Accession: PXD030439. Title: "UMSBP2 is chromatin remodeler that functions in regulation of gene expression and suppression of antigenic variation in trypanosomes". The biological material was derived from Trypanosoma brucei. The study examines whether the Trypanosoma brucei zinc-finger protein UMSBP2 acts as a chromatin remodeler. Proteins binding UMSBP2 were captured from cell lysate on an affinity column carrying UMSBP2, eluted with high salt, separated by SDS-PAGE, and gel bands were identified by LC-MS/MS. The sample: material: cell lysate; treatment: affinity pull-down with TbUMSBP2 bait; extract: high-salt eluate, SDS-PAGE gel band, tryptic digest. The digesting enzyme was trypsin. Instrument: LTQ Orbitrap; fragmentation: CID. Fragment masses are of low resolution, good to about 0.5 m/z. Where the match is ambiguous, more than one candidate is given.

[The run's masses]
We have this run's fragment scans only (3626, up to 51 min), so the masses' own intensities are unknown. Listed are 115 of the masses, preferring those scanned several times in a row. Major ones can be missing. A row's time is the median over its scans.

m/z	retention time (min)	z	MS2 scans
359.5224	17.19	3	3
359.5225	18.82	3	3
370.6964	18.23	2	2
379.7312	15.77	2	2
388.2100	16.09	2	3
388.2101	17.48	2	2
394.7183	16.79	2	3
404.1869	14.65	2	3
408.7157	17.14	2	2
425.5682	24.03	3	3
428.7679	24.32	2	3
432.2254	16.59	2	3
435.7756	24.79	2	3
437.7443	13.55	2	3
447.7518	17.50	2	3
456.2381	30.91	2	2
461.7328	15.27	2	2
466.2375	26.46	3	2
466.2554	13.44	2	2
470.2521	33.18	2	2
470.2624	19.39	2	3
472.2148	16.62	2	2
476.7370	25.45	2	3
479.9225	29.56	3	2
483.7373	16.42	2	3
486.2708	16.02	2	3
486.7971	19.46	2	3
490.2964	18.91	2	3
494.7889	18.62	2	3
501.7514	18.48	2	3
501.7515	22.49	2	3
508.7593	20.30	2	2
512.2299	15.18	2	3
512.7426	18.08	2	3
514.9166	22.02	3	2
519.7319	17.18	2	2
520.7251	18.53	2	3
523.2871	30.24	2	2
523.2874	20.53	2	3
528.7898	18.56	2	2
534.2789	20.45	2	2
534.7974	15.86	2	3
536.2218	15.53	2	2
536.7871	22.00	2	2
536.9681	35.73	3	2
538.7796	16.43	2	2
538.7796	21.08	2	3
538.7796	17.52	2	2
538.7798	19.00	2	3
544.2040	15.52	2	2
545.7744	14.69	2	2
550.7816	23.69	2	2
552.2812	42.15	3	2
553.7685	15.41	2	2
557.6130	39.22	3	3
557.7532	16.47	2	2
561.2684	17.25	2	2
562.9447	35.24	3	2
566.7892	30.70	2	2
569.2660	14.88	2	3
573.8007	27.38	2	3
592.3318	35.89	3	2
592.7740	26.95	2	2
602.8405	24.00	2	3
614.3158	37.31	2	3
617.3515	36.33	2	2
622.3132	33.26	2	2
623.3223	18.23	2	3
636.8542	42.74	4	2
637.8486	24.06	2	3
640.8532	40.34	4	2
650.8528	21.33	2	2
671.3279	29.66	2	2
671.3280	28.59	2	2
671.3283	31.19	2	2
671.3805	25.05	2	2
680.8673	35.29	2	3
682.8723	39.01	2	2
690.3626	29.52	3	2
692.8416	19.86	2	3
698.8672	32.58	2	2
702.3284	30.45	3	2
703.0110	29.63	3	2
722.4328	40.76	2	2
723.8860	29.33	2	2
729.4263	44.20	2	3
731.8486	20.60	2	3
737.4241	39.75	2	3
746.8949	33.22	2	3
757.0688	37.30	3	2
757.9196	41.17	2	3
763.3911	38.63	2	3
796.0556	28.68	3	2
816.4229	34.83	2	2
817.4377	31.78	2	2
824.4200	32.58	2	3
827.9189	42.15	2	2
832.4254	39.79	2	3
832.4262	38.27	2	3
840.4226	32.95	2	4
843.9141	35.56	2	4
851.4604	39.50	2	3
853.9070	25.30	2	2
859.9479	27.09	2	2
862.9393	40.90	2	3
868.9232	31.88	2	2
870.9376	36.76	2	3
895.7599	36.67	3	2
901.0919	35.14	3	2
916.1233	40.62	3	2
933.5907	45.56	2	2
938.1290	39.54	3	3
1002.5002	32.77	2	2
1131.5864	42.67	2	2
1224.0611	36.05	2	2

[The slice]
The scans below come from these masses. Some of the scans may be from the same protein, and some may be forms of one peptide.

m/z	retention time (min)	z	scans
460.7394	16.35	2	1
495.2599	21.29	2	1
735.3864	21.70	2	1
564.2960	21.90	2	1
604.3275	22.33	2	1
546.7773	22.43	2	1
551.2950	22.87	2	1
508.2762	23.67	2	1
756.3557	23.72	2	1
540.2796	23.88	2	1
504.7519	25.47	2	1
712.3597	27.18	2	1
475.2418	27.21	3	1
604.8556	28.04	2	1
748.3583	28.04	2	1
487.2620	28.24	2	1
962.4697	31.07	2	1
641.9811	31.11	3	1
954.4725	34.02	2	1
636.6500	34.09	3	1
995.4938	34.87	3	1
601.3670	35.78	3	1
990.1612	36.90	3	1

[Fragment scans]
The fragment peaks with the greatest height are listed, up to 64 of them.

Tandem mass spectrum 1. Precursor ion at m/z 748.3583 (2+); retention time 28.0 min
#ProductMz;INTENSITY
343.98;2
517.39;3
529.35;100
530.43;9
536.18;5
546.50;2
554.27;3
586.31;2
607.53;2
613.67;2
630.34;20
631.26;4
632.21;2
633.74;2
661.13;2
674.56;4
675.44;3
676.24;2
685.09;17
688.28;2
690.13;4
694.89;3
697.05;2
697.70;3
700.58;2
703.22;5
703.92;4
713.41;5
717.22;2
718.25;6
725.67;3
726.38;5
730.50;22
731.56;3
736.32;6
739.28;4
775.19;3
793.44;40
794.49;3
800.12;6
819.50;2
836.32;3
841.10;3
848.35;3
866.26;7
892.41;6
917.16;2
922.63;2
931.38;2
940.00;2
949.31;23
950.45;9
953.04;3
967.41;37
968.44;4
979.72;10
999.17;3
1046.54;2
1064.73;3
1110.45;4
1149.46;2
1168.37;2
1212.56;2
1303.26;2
Candidate: AGISGMSVYTPPC[Carbamidomethyl]R
Posterior probability: 99%
Competing matches: nothing close
Matched peaks: b6 (517.39) | y4 (529.35) | y4 isotope (530.43) | b7-H2O (586.31) | y5 (630.34) | y5 isotope (631.26) | b8 (703.22) | y6 (793.44) | y6 isotope (794.49) | b9-H2O (848.35) | b9 (866.26) | y7 (892.41) | b10-H2O (949.31) | b10-H2O isotope (950.45) | b10 (967.41) | b10 isotope (968.44) | y8 (979.72) | b11-H2O (1046.54) | y9 (1110.45) | y10-H2O (1149.46)

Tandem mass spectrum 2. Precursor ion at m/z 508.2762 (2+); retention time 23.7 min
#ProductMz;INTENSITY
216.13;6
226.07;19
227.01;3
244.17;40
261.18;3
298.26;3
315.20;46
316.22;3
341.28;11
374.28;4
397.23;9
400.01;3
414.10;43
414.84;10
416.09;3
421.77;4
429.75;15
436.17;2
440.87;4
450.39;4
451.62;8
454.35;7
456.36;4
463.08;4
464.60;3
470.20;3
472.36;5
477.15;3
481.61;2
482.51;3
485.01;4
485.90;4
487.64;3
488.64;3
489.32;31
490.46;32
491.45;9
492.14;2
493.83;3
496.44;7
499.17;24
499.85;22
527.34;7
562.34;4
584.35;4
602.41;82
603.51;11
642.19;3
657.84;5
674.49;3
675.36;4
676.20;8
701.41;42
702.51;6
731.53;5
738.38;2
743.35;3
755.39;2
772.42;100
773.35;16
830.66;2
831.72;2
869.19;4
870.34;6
Candidate: NEAVLDINK
Posterior probability: 99%
Competing matches: nothing close
Matched peaks: a2 (216.13) | b2-H2O (226.07) | b2 (244.17) | y2 (261.18) | b3 (315.20) | y3 (374.28) | b4-NH3 (397.23) | b4 (414.10) | y4-NH3 (472.36) | y4 (489.32) | parent-H2O++ (499.17) | b5 (527.34) | y5-H2O (584.35) | y5 (602.41) | y5 isotope (603.51) | y6 (701.41) | y6 isotope (702.51) | b7-NH3 (738.38) | y7 (772.42) | y7 isotope (773.35)

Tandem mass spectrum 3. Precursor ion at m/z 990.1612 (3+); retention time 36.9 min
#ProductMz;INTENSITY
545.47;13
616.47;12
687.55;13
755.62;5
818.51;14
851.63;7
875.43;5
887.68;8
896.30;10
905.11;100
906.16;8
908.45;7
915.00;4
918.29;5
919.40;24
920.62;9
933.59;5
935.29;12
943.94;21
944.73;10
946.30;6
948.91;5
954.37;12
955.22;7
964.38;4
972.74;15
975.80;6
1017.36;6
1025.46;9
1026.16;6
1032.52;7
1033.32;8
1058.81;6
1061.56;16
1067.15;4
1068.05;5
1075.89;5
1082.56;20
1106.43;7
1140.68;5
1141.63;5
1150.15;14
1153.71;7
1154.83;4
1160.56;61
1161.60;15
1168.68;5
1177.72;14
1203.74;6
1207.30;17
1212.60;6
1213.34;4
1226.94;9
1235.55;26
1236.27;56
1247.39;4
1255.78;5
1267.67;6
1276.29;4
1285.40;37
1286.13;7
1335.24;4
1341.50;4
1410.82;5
Candidate: VSNVVGDSFRVPSNNENAYTMAASAVLR
Posterior probability: 99%
Competing matches: nothing close
Matched peaks: y5 (545.47) | y6 (616.47) | y7 (687.55) | y8 (818.51) | y17++ (905.11) | b17++ (908.45) | y9 (919.40) | b18++ (943.94) | y18++ (954.37) | b19++ (1025.46) | y19++ (1032.52) | b10 (1061.56) | y10 (1082.56) | y11 (1153.71) | y11 isotope (1154.83) | b11 (1160.56) | b11 isotope (1161.60) | y22++ (1207.30) | b23++ (1212.60) | y23++ (1235.55) | y12 (1267.67) | y24++ (1285.40)

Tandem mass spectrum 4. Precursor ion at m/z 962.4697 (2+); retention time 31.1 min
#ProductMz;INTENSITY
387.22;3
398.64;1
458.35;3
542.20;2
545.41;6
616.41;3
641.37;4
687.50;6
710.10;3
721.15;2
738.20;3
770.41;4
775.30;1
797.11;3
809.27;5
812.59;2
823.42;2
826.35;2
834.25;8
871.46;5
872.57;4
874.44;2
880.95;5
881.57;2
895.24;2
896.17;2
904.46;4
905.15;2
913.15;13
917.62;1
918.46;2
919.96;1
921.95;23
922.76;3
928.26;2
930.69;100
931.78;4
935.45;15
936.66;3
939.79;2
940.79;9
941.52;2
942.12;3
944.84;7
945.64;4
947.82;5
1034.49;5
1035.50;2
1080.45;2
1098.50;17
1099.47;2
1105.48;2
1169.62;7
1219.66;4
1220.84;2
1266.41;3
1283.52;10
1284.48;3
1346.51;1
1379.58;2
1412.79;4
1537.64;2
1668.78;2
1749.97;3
Against scan 3, the neutral mass is about 1044.54 Da lighter. Recurring here: scan 3's y5, y6 and y7.
Candidate: VPSNNENAYTM[Oxidation]AASAVLR
Posterior probability: 99%
Competing matches: nothing close
Matched peaks: y3 (387.22) | y4 (458.35) | y5 (545.41) | y6 (616.41) | b6 (641.37) | y7 (687.50) | b7-NH3 (738.20) | b8-NH3 (809.27) | b8 (826.35) | y8 (834.25) | y17++ (913.15) | y9 (935.45) | y10 (1098.50) | y10 isotope (1099.47) | y11 (1169.62) | b11-H2O (1219.66) | b11-H2O isotope (1220.84) | y12 (1283.52) | y12 isotope (1284.48) | b13 (1379.58) | y13 (1412.79) | b15 (1537.64) | b17 (1749.97)

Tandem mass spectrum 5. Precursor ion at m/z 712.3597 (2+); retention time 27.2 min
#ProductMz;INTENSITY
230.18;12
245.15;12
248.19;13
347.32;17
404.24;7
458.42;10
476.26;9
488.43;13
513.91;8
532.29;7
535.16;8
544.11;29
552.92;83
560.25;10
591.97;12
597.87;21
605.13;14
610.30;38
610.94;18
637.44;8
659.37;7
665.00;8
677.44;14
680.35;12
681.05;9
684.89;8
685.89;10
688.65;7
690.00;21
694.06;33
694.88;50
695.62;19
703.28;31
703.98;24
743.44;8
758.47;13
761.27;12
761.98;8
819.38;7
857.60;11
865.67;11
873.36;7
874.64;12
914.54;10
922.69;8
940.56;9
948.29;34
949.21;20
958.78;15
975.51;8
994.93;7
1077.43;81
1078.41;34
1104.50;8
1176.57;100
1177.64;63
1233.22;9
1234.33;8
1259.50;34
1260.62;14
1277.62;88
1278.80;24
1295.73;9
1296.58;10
Candidate: GFDETIREEVTK
Posterior probability: 99%
Competing matches: nothing close
Matched peaks: y2-H2O (230.18) | y2 (248.19) | y3 (347.32) | y4 (476.26) | y8++ (488.43) | b5-H2O (532.29) | y9++ (552.92) | y5 (605.13) | y10++ (610.30) | parent-H2O++ (703.28) | y6-H2O (743.44) | y6 (761.27) | b7 (819.38) | y7 (874.64) | b8 (948.29) | b8 isotope (949.21) | y8 (975.51) | b9 (1077.43) | b9 isotope (1078.41) | y9 (1104.50) | b10 (1176.57) | b10 isotope (1177.64) | b11-H2O (1259.50) | b11-H2O isotope (1260.62) | b11 (1277.62) | b11 isotope (1278.80)

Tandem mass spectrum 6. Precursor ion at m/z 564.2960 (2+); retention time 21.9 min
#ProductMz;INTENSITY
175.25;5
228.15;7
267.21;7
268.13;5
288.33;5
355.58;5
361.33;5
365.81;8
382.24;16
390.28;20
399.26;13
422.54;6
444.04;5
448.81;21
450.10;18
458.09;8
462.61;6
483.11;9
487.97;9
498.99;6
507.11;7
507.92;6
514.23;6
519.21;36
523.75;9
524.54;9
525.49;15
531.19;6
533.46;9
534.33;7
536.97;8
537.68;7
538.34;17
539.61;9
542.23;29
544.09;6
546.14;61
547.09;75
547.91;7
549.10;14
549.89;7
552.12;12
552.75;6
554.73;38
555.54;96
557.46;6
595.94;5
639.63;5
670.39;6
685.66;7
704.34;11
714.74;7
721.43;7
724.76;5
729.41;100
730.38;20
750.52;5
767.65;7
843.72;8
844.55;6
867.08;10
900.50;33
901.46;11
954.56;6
Candidate: LNGNPLETNR
Posterior probability: 95%
Competing matches: nothing close
Matched peaks: y1 (175.25) | b2 (228.15) | b3-H2O (267.21) | b4-NH3 (382.24) | y3 (390.28) | b4 (399.26) | y4 (519.21) | parent-H2O++ (555.54) | b7-NH3 (721.43) | y6 (729.41) | y6 isotope (730.38) | y8 (900.50) | y8 isotope (901.46)

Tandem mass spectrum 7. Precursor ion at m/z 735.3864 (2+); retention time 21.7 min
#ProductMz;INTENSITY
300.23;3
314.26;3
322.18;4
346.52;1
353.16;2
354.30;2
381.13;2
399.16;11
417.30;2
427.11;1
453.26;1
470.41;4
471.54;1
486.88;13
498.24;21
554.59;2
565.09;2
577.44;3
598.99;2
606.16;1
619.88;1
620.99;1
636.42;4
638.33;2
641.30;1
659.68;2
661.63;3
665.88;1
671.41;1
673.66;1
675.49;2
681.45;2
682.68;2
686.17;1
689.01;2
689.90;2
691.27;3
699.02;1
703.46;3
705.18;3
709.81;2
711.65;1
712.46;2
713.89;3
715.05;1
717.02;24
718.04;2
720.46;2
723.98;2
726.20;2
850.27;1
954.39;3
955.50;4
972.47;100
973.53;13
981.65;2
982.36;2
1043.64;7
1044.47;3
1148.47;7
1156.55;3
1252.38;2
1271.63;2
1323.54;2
Candidate: unknown

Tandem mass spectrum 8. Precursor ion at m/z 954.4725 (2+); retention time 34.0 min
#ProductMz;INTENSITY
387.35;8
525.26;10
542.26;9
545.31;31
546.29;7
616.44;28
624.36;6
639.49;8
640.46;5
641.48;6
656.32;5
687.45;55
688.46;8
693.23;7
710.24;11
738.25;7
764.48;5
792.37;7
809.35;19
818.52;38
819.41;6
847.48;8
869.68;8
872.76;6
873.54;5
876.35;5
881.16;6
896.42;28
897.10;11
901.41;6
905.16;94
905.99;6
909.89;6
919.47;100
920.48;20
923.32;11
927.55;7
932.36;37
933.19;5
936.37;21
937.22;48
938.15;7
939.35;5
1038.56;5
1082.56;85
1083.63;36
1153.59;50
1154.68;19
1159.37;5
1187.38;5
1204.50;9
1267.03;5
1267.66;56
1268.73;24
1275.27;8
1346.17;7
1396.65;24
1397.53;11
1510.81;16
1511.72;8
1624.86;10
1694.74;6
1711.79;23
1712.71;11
Against scan 4, this peptide measures about 15.99 Da lighter. Recurring here: that scan's y3, y5, y6 and y7. Moved by the same mass: scan 4's y8 to 818.52, y9 to 919.47, y10 to 1082.56, y11 to 1153.59, y12 to 1267.66.
Candidate: VPSNNENAYTMAASAVLR
Posterior probability: 99%
Competing matches: nothing close
Matched peaks: y3 (387.35) | y10++ (542.26) | y5 (545.31) | y5 isotope (546.29) | y6 (616.44) | b6-NH3 (624.36) | y7 (687.45) | y7 isotope (688.46) | b7-NH3 (738.25) | b8-NH3 (809.35) | y8 (818.52) | y8 isotope (819.41) | y16-H2O++ (847.48) | y9-H2O (901.41) | y17++ (905.16) | y9 (919.47) | y9 isotope (920.48) | y10 (1082.56) | y10 isotope (1083.63) | y11 (1153.59) | y11 isotope (1154.68) | b11-NH3 (1204.50) | y12 (1267.66) | y12 isotope (1268.73) | y13 (1396.65) | y13 isotope (1397.53) | y14 (1510.81) | y14 isotope (1511.72) | y15 (1624.86) | y16-NH3 (1694.74) | y16 (1711.79) | y16 isotope (1712.71)

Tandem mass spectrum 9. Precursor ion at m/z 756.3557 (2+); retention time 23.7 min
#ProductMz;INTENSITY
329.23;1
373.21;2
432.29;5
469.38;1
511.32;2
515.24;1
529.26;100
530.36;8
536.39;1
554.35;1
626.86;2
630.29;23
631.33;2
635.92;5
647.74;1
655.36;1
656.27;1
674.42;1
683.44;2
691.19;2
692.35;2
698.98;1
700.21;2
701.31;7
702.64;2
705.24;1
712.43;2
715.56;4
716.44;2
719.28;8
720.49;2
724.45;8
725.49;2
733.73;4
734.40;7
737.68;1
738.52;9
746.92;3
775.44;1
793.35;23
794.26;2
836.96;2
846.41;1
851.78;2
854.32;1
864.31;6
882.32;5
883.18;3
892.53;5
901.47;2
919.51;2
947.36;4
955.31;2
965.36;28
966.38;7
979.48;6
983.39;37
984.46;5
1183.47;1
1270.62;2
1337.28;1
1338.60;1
Compared with scan 1, this peptide measures about 15.99 Da heavier. Recurring here: scan 1's y4, y5, y6, y7 and y8. Moved by the same mass: that scan's b8 to 719.28, b9 to 882.32, b10 to 983.39.
Candidate: AGISGM[Oxidation]SVYTPPC[Carbamidomethyl]R
Posterior probability: 99%
Competing matches: nothing close
Matched peaks: y3 (432.29) | y4-H2O (511.32) | y4 (529.26) | y4 isotope (530.36) | y5 (630.29) | y5 isotope (631.33) | y11++ (635.92) | y12-H2O++ (683.44) | b8-H2O (701.31) | b8 (719.28) | y6 (793.35) | y6 isotope (794.26) | b9-H2O (864.31) | b9 (882.32) | b9 isotope (883.18) | y7 (892.53) | b10-H2O (965.36) | b10-H2O isotope (966.38) | y8 (979.48) | b10 (983.39) | b10 isotope (984.46)

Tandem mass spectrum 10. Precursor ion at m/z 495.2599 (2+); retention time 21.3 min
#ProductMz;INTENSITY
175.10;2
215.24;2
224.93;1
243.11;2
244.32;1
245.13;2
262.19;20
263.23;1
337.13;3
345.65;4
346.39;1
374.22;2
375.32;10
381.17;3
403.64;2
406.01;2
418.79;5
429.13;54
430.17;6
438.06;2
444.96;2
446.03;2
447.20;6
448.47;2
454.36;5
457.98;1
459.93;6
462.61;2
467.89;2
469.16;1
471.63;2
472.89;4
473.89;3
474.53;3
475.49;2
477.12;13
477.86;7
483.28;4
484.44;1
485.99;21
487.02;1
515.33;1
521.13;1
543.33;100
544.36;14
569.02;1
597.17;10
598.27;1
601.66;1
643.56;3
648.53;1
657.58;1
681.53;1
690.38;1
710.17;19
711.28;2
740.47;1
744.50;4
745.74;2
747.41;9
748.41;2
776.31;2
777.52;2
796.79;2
Candidate: ELGM[Oxidation]PALSR
Posterior probability: 99%
Competing matches: nothing close
Matched peaks: y1 (175.10) | y2 (262.19) | y7++ (374.22) | y3 (375.32) | b4-H2O (429.13) | b4-H2O isotope (430.17) | b4 (447.20) | parent-H2O++ (485.99) | y5 (543.33) | b6-H2O (597.17) | b6-H2O isotope (598.27) | y7 (747.41) | y7 isotope (748.41)

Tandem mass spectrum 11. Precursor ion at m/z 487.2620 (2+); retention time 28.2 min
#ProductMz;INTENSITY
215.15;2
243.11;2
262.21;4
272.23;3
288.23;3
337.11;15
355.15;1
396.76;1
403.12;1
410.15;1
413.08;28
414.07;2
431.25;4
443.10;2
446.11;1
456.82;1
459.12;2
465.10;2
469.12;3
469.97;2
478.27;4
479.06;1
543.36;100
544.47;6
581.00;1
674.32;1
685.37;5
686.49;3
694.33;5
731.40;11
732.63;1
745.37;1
Relative to scan 10, this peptide measures about 16.00 Da lighter. The peaks in common include that scan's y2 and y5. Moved by the same mass: that scan's b4 to 431.25, y7 to 731.40.
Candidate: ELGMPALSR
Posterior probability: 99%
Competing matches: nothing close
Matched peaks: y2 (262.21) | b4-H2O (413.08) | b4-H2O isotope (414.07) | b4 (431.25) | parent-H2O++ (478.27) | y5 (543.36) | y5 isotope (544.47) | b7-H2O (694.33) | y7 (731.40)

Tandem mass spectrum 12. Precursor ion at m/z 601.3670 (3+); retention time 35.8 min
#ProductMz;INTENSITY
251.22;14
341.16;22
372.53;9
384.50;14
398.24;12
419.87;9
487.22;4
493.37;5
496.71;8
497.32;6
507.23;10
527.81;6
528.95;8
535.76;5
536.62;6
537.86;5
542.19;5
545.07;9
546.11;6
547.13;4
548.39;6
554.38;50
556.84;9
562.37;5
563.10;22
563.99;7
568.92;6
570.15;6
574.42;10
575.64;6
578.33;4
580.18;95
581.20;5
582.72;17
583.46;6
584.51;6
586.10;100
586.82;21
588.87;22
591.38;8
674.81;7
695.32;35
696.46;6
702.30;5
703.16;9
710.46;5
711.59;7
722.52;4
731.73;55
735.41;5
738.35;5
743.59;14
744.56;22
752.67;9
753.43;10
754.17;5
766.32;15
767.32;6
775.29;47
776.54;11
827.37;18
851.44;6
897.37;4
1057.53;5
Candidate: AGKDPLIPISVTIVGPPK
Posterior probability: 99%
Competing matches: nothing close
Matched peaks: y3 (341.16) | y4 (398.24) | b10++ or y10-H2O++ (496.71) | y11++ (554.38) | b7 (695.32) | b7 isotope (696.46) | b14++ (703.16) | y7 (711.59) | b15++ (731.73) | y9 (897.37)

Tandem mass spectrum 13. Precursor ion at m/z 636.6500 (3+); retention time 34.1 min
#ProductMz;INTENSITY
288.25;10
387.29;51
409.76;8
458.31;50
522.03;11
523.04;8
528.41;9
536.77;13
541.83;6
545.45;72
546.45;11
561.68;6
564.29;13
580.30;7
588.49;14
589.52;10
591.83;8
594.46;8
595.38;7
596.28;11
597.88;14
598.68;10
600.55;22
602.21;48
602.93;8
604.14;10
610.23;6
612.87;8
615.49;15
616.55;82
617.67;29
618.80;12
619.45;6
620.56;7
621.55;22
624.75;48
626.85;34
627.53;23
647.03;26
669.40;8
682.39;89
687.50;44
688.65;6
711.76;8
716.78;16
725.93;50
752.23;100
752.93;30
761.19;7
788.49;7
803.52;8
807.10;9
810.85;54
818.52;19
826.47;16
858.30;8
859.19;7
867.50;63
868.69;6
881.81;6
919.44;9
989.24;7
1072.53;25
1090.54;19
The same neutral mass as scan 8, in a different charge state and at about the same time. Recurring here: that scan's y3, y5, y6, y7, y8, y9 and y10++.
Candidate: VPSNNENAYTMAASAVLR
Posterior probability: 99%
Competing matches: nothing close
Matched peaks: y2 (288.25) | y3 (387.29) | y8++ (409.76) | y4 (458.31) | y5-NH3 (528.41) | b10-H2O++ (536.77) | y10++ (541.83) | y5 (545.45) | y5 isotope (546.45) | y6 (616.55) | y6 isotope (617.67) | b12++ (647.03) | y7-H2O (669.40) | b13++ (682.39) | y7 (687.50) | y7 isotope (688.65) | b14++ (725.93) | b16++ (810.85) | y8 (818.52) | b8 (826.47) | b17++ (867.50) | y9 (919.44) | b10-H2O (1072.53) | b10 (1090.54)

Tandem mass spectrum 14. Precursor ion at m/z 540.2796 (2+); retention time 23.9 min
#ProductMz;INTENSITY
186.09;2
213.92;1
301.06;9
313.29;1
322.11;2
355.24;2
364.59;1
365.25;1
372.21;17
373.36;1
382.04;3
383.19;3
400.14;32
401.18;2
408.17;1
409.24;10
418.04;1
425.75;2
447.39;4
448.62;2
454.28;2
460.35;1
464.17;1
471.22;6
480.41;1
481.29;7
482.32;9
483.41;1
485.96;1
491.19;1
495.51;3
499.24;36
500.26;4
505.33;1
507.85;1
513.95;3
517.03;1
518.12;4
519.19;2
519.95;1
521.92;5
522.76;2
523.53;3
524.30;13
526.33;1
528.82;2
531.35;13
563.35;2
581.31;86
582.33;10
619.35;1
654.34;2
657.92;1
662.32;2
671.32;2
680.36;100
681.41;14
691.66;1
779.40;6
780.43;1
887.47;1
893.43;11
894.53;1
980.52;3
Candidate: VSNVVGDSFR
Posterior probability: 99%
Competing matches: nothing close
Matched peaks: b3 (301.06) | a4 (372.21) | b4-NH3 (383.19) | b4 (400.14) | b4 isotope (401.18) | y3 (409.24) | y8++ (447.39) | a5 (471.22) | b5-H2O (481.29) | b5-NH3 (482.32) | b5-NH3 isotope (483.41) | b5 (499.24) | b5 isotope (500.26) | y4 (524.30) | parent-H2O++ (531.35) | y5-H2O (563.35) | y5 (581.31) | y5 isotope (582.33) | b7 (671.32) | y6 (680.36) | y6 isotope (681.41) | y7 (779.40) | y7 isotope (780.43) | y8 (893.43) | y8 isotope (894.53) | y9 (980.52)

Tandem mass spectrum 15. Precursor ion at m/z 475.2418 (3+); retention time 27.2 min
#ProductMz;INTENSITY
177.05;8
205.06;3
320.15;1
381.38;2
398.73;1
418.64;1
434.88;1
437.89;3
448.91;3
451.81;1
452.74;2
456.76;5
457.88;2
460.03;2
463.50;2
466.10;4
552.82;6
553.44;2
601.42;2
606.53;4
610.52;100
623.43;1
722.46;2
Candidate: GFDETIREEVTK
Posterior probability: 90%
Competing matches: nothing close
Matched peaks: a2 (177.05) | b2 (205.06) | y6++ (381.38) | y7++ (437.89) | y9++ (552.82) | y10-H2O++ (601.42) | y10++ (610.52)

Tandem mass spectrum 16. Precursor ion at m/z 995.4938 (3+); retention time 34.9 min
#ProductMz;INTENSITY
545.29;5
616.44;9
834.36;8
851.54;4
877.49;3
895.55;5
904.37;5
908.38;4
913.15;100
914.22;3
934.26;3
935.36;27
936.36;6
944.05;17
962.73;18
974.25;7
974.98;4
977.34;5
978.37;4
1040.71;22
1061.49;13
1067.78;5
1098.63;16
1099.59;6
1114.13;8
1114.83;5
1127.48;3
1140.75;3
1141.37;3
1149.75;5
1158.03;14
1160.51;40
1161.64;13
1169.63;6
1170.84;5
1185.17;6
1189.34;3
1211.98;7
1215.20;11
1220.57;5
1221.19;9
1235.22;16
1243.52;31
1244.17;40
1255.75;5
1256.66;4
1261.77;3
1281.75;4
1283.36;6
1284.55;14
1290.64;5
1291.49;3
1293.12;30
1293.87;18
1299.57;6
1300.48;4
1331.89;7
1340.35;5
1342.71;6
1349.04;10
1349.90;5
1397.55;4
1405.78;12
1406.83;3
Relative to scan 3, this peptide measures about 16.00 Da heavier. Recurring here: scan 3's b10, b11, b17++, b18++, y5 and y6. Shifted by that mass, divided by the ion's charge: scan 3's b23++ to 1220.57, y8 to 834.36, y9 to 935.36, y10 to 1098.63, y11 to 1169.63.
Candidate: VSNVVGDSFRVPSNNENAYTM[Oxidation]AASAVLR
Posterior probability: 99%
Competing matches: nothing close
Matched peaks: y5 (545.29) | y6 (616.44) | y8 (834.36) | b16++ (851.54) | b17++ (908.38) | y17++ (913.15) | y9 (935.36) | y9 isotope (936.36) | b18++ (944.05) | y18++ or y27+++ (962.73) | y19++ (1040.71) | b10 (1061.49) | y10 (1098.63) | y10 isotope (1099.59) | y20++ (1114.13) | y21++ (1158.03) | b11 (1160.51) | b11 isotope (1161.64) | y11 (1169.63) | b22++ (1185.17) | y22++ (1215.20) | b23++ (1220.57) | y23++ (1243.52) | y24-NH3++ or y24-H2O++ (1284.55) | y24++ (1293.12) | b25++ (1299.57) | y25++ (1342.71) | b26++ (1349.04) | b27++ (1405.78)

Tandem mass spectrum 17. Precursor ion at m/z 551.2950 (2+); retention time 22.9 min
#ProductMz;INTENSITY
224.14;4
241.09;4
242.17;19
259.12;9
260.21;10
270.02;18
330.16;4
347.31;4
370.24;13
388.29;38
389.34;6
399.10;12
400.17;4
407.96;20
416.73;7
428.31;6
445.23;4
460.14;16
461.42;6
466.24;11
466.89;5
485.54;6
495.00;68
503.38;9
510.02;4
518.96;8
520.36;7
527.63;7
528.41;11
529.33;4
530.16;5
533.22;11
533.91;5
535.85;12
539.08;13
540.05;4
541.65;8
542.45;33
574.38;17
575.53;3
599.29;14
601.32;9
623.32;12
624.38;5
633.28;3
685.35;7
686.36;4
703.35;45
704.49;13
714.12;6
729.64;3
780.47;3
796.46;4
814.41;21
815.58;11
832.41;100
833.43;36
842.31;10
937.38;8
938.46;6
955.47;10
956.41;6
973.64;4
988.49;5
Candidate: [Acetyl]-AGVEEADKLK
Posterior probability: 99%
Competing matches: nothing close
Matched peaks: a3 or y2-H2O (242.17) | y2 (260.21) | b3 (270.02) | y3-H2O (370.24) | y3 (388.29) | y3 isotope (389.34) | b4 (399.10) | b4 isotope (400.17) | y7++ (416.73) | y8++ (466.24) | y9++ (495.00) | y4 (503.38) | parent-H2O++ (542.45) | y5 (574.38) | y5 isotope (575.53) | b6 (599.29) | y6-H2O (685.35) | y6 (703.35) | y6 isotope (704.49) | y7-H2O or a8 (814.41) | y7 (832.41) | y7 isotope (833.43) | b8 (842.31) | b9-H2O (937.38) | b9 (955.47) | b9 isotope (956.41) | y9 (988.49)

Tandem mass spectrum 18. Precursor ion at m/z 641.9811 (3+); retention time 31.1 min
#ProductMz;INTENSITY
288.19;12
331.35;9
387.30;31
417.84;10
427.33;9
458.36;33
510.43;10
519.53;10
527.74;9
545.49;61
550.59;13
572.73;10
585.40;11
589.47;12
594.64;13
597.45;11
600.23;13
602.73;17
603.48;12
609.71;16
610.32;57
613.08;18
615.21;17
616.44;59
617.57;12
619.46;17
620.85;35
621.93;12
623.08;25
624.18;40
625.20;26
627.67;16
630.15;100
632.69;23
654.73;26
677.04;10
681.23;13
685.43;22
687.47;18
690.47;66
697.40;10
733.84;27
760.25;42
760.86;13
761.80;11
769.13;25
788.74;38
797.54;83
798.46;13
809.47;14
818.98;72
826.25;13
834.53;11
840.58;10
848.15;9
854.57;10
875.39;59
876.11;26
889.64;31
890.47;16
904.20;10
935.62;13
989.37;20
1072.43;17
Same neutral mass as scan 4, at another charge and at about the same time. Shared peaks include scan 4's y3, y4, y5, y6, y7, y8 and y9.
Candidate: VPSNNENAYTM[Oxidation]AASAVLR
Posterior probability: 99%
Competing matches: nothing close
Matched peaks: y2 (288.19) | y3 (387.30) | y8++ (417.84) | y4 (458.36) | y5 (545.49) | y11++ (585.40) | b11-H2O++ (610.32) | y6 (616.44) | y6 isotope (617.57) | b11++ (619.46) | b12++ (654.73) | y7 (687.47) | b13++ (690.47) | b14++ (733.84) | b16++ (818.98) | y8 (834.53) | b17++ (875.39) | y9 (935.62)

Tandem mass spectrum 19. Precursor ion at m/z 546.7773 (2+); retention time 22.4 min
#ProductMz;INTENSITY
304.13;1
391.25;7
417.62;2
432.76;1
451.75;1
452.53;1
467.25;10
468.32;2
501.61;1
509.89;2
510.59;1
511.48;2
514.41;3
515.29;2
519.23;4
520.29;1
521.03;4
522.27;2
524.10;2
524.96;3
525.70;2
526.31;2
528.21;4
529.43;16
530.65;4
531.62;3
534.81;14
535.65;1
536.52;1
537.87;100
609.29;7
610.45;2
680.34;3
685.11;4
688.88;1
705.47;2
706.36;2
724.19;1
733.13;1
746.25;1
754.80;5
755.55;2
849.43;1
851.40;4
Candidate: QLGNAAFSER
Posterior probability: 95%
Competing matches: nothing close
Matched peaks: y3 (391.25) | b5-NH3 (467.25) | b5-NH3 isotope (468.32) | parent-H2O++ (537.87) | y5 (609.29) | y5 isotope (610.45) | y6 (680.34) | y8 (851.40)

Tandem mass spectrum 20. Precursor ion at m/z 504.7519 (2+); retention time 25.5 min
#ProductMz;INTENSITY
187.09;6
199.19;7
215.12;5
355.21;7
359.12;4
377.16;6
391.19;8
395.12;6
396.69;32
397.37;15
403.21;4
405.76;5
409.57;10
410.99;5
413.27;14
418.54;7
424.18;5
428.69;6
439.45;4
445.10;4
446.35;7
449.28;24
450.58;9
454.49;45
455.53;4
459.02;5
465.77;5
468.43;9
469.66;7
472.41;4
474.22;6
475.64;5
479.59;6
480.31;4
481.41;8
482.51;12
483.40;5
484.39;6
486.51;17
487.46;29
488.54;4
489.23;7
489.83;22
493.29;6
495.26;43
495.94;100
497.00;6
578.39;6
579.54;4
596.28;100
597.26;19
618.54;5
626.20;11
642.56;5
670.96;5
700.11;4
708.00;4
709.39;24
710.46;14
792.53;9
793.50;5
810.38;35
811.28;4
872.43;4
Candidate: TPTLFC[Carbamidomethyl]NR
Posterior probability: 99%
Competing matches: nothing close
Matched peaks: b2 (199.19) | y5++ (355.21) | y6-H2O++ (396.69) | y6++ (405.76) | b4 (413.27) | y3 (449.28) | y7++ (454.49) | parent-H2O++ (495.94) | y4 (596.28) | y4 isotope (597.26) | y5 (709.39) | y5 isotope (710.46) | y6 (810.38) | y6 isotope (811.28)

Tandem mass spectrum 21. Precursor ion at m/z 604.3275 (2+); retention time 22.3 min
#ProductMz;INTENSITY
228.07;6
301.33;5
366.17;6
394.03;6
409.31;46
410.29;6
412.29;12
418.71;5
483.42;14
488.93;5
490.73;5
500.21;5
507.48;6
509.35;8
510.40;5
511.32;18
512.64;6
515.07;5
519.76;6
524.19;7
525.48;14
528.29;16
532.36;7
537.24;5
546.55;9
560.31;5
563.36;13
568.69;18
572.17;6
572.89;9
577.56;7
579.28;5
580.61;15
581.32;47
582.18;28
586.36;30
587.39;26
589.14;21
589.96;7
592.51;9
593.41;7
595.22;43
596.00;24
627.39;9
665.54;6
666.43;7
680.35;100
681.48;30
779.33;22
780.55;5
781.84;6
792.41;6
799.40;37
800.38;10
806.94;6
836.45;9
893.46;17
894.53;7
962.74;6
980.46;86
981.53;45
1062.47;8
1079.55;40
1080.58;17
Relative to scan 14, this peptide measures about 128.10 Da heavier. The peaks in common include that scan's y3, y4, y5, y6, y7, y8 and y9. Moved by the same mass: scan 14's b4 to 528.29 (b5 here), b5 to 627.39 (b6 here), b7 to 799.40 (b8 here).
Candidate: KVSNVVGDSFR
Posterior probability: 99%
Competing matches: nothing close
Matched peaks: b2 (228.07) | y3 (409.31) | y3 isotope (410.29) | b4-NH3 (412.29) | y9++ (490.73) | b5-NH3 (511.32) | y4 (524.19) | b5 (528.29) | y5 (581.32) | parent-H2O++ (595.22) | b6 (627.39) | b7-H2O (666.43) | y6 (680.35) | y6 isotope (681.48) | y7 (779.33) | b8 (799.40) | b8 isotope (800.38) | y8 (893.46) | y8 isotope (894.53) | y9 (980.46) | y9 isotope (981.53) | y10-NH3 (1062.47) | y10 (1079.55) | y10 isotope (1080.58)

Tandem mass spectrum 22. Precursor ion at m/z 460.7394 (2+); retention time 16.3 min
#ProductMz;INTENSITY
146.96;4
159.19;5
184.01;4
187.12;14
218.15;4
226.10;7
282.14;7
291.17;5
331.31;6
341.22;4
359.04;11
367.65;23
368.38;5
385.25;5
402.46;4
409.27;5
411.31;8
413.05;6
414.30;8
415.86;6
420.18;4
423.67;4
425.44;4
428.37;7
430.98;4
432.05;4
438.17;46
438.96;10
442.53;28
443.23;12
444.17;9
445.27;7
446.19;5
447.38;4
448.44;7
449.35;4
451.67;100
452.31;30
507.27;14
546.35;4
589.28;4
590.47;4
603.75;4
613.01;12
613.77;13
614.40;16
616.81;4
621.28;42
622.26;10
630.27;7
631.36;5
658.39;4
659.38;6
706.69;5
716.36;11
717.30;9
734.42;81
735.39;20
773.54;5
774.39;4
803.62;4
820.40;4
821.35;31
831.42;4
Candidate: VSLNTDGSK
Posterior probability: 99%
Competing matches: nothing close
Matched peaks: a2 (159.19) | b2 (187.12) | b3-H2O (282.14) | y3 (291.17) | y7++ (367.65) | b4 (414.30) | parent-H2O++ (451.67) | y5 (507.27) | y6 (621.28) | y6 isotope (622.26) | b6 (630.27) | a7 (659.38) | y7-H2O (716.36) | y7 (734.42) | y7 isotope (735.39) | b8 (774.39) | y8 (821.35)

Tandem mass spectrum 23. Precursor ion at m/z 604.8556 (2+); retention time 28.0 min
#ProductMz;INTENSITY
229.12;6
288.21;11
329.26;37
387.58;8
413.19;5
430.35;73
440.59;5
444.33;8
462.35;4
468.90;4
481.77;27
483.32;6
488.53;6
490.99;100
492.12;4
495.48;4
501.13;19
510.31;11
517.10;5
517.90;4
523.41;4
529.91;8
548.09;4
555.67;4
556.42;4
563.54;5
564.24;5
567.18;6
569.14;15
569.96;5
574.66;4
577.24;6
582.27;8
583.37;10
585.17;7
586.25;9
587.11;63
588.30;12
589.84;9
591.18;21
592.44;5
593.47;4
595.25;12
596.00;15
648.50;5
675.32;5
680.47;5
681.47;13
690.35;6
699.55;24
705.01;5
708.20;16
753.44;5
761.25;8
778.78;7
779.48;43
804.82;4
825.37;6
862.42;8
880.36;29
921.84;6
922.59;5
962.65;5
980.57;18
Candidate: EVPAIVVATPGR
Posterior probability: 90%
Competing matches: nothing close
Matched peaks: b2 (229.12) | y3 (329.26) | y4-NH3 (413.19) | y4 (430.35) | y10-H2O++ (481.77) | y5-H2O (483.32) | y10++ (490.99) | y5 (501.13) | b5 (510.31) | y6-H2O (582.27) | y6-NH3 (583.37) | parent-H2O++ (596.00) | a7 (680.47) | y7-H2O (681.47) | b7-H2O (690.35) | y7 (699.55) | b7 (708.20) | b8 (779.48) | b9-H2O (862.42) | b9 (880.36) | y10-H2O (962.65) | y10 (980.57)

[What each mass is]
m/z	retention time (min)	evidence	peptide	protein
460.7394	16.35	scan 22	VSLNTDGSK	Trypanothione reductase (Q389T8)
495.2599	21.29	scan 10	ELGM[Oxidation]PALSR	Tb08.11J15.640
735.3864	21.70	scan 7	unassigned	-
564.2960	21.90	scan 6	LNGNPLETNR	PPT1
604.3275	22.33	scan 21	KVSNVVGDSFR	Tb08.11J15.640
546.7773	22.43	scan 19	QLGNAAFSER	PPT1
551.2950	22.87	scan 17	[Acetyl]-AGVEEADKLK	PPT1
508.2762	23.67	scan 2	NEAVLDINK	Trypanothione reductase (Q389T8)
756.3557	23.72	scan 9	AGISGM[Oxidation]SVYTPPC[Carbamidomethyl]R	Tb08.11J15.640
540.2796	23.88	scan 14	VSNVVGDSFR	Tb08.11J15.640
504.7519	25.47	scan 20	TPTLFC[Carbamidomethyl]NR	PPT1
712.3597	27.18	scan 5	GFDETIREEVTK	Trypanothione reductase (Q389T8)
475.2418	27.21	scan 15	GFDETIREEVTK	Trypanothione reductase (Q389T8)
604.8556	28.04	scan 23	EVPAIVVATPGR	RNA helicase (Q38CI6)
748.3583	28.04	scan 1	AGISGMSVYTPPC[Carbamidomethyl]R	Tb08.11J15.640
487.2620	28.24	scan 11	ELGMPALSR	Tb08.11J15.640
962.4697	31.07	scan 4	VPSNNENAYTM[Oxidation]AASAVLR	Tb08.11J15.640
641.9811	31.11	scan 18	VPSNNENAYTM[Oxidation]AASAVLR	Tb08.11J15.640
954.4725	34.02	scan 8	VPSNNENAYTMAASAVLR	Tb08.11J15.640
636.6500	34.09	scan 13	VPSNNENAYTMAASAVLR	Tb08.11J15.640
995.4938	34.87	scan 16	VSNVVGDSFRVPSNNENAYTM[Oxidation]AASAVLR	Tb08.11J15.640
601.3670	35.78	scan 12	AGKDPLIPISVTIVGPPK	Tb03.27C5.290
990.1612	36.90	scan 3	VSNVVGDSFRVPSNNENAYTMAASAVLR	Tb08.11J15.640

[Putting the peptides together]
- Scans 1, 3, 4, 8, 9, 10, 11, 13, 14, 16, 18 and 21: 6 peptides of Hydroxymethylglutaryl-CoA synthase (Tb08.11J15.640, Q57YL2). These scans cover residues 9-22, 38-66 and 108-116 of its 499 residues.
- Scans 2, 5, 15 and 22: 3 peptides of Trypanothione reductase (Tb10.406.0520, Q389T8). These scans cover residues 100-108, 229-240 and 258-266 of its 492 residues.
- Scans 6, 17, 19 and 20: 4 peptides of Serine/threonine-protein phosphatase T (PPT1, Q388N2). These scans cover residues 2-21, 39-46 and 231-240 of its 472 residues.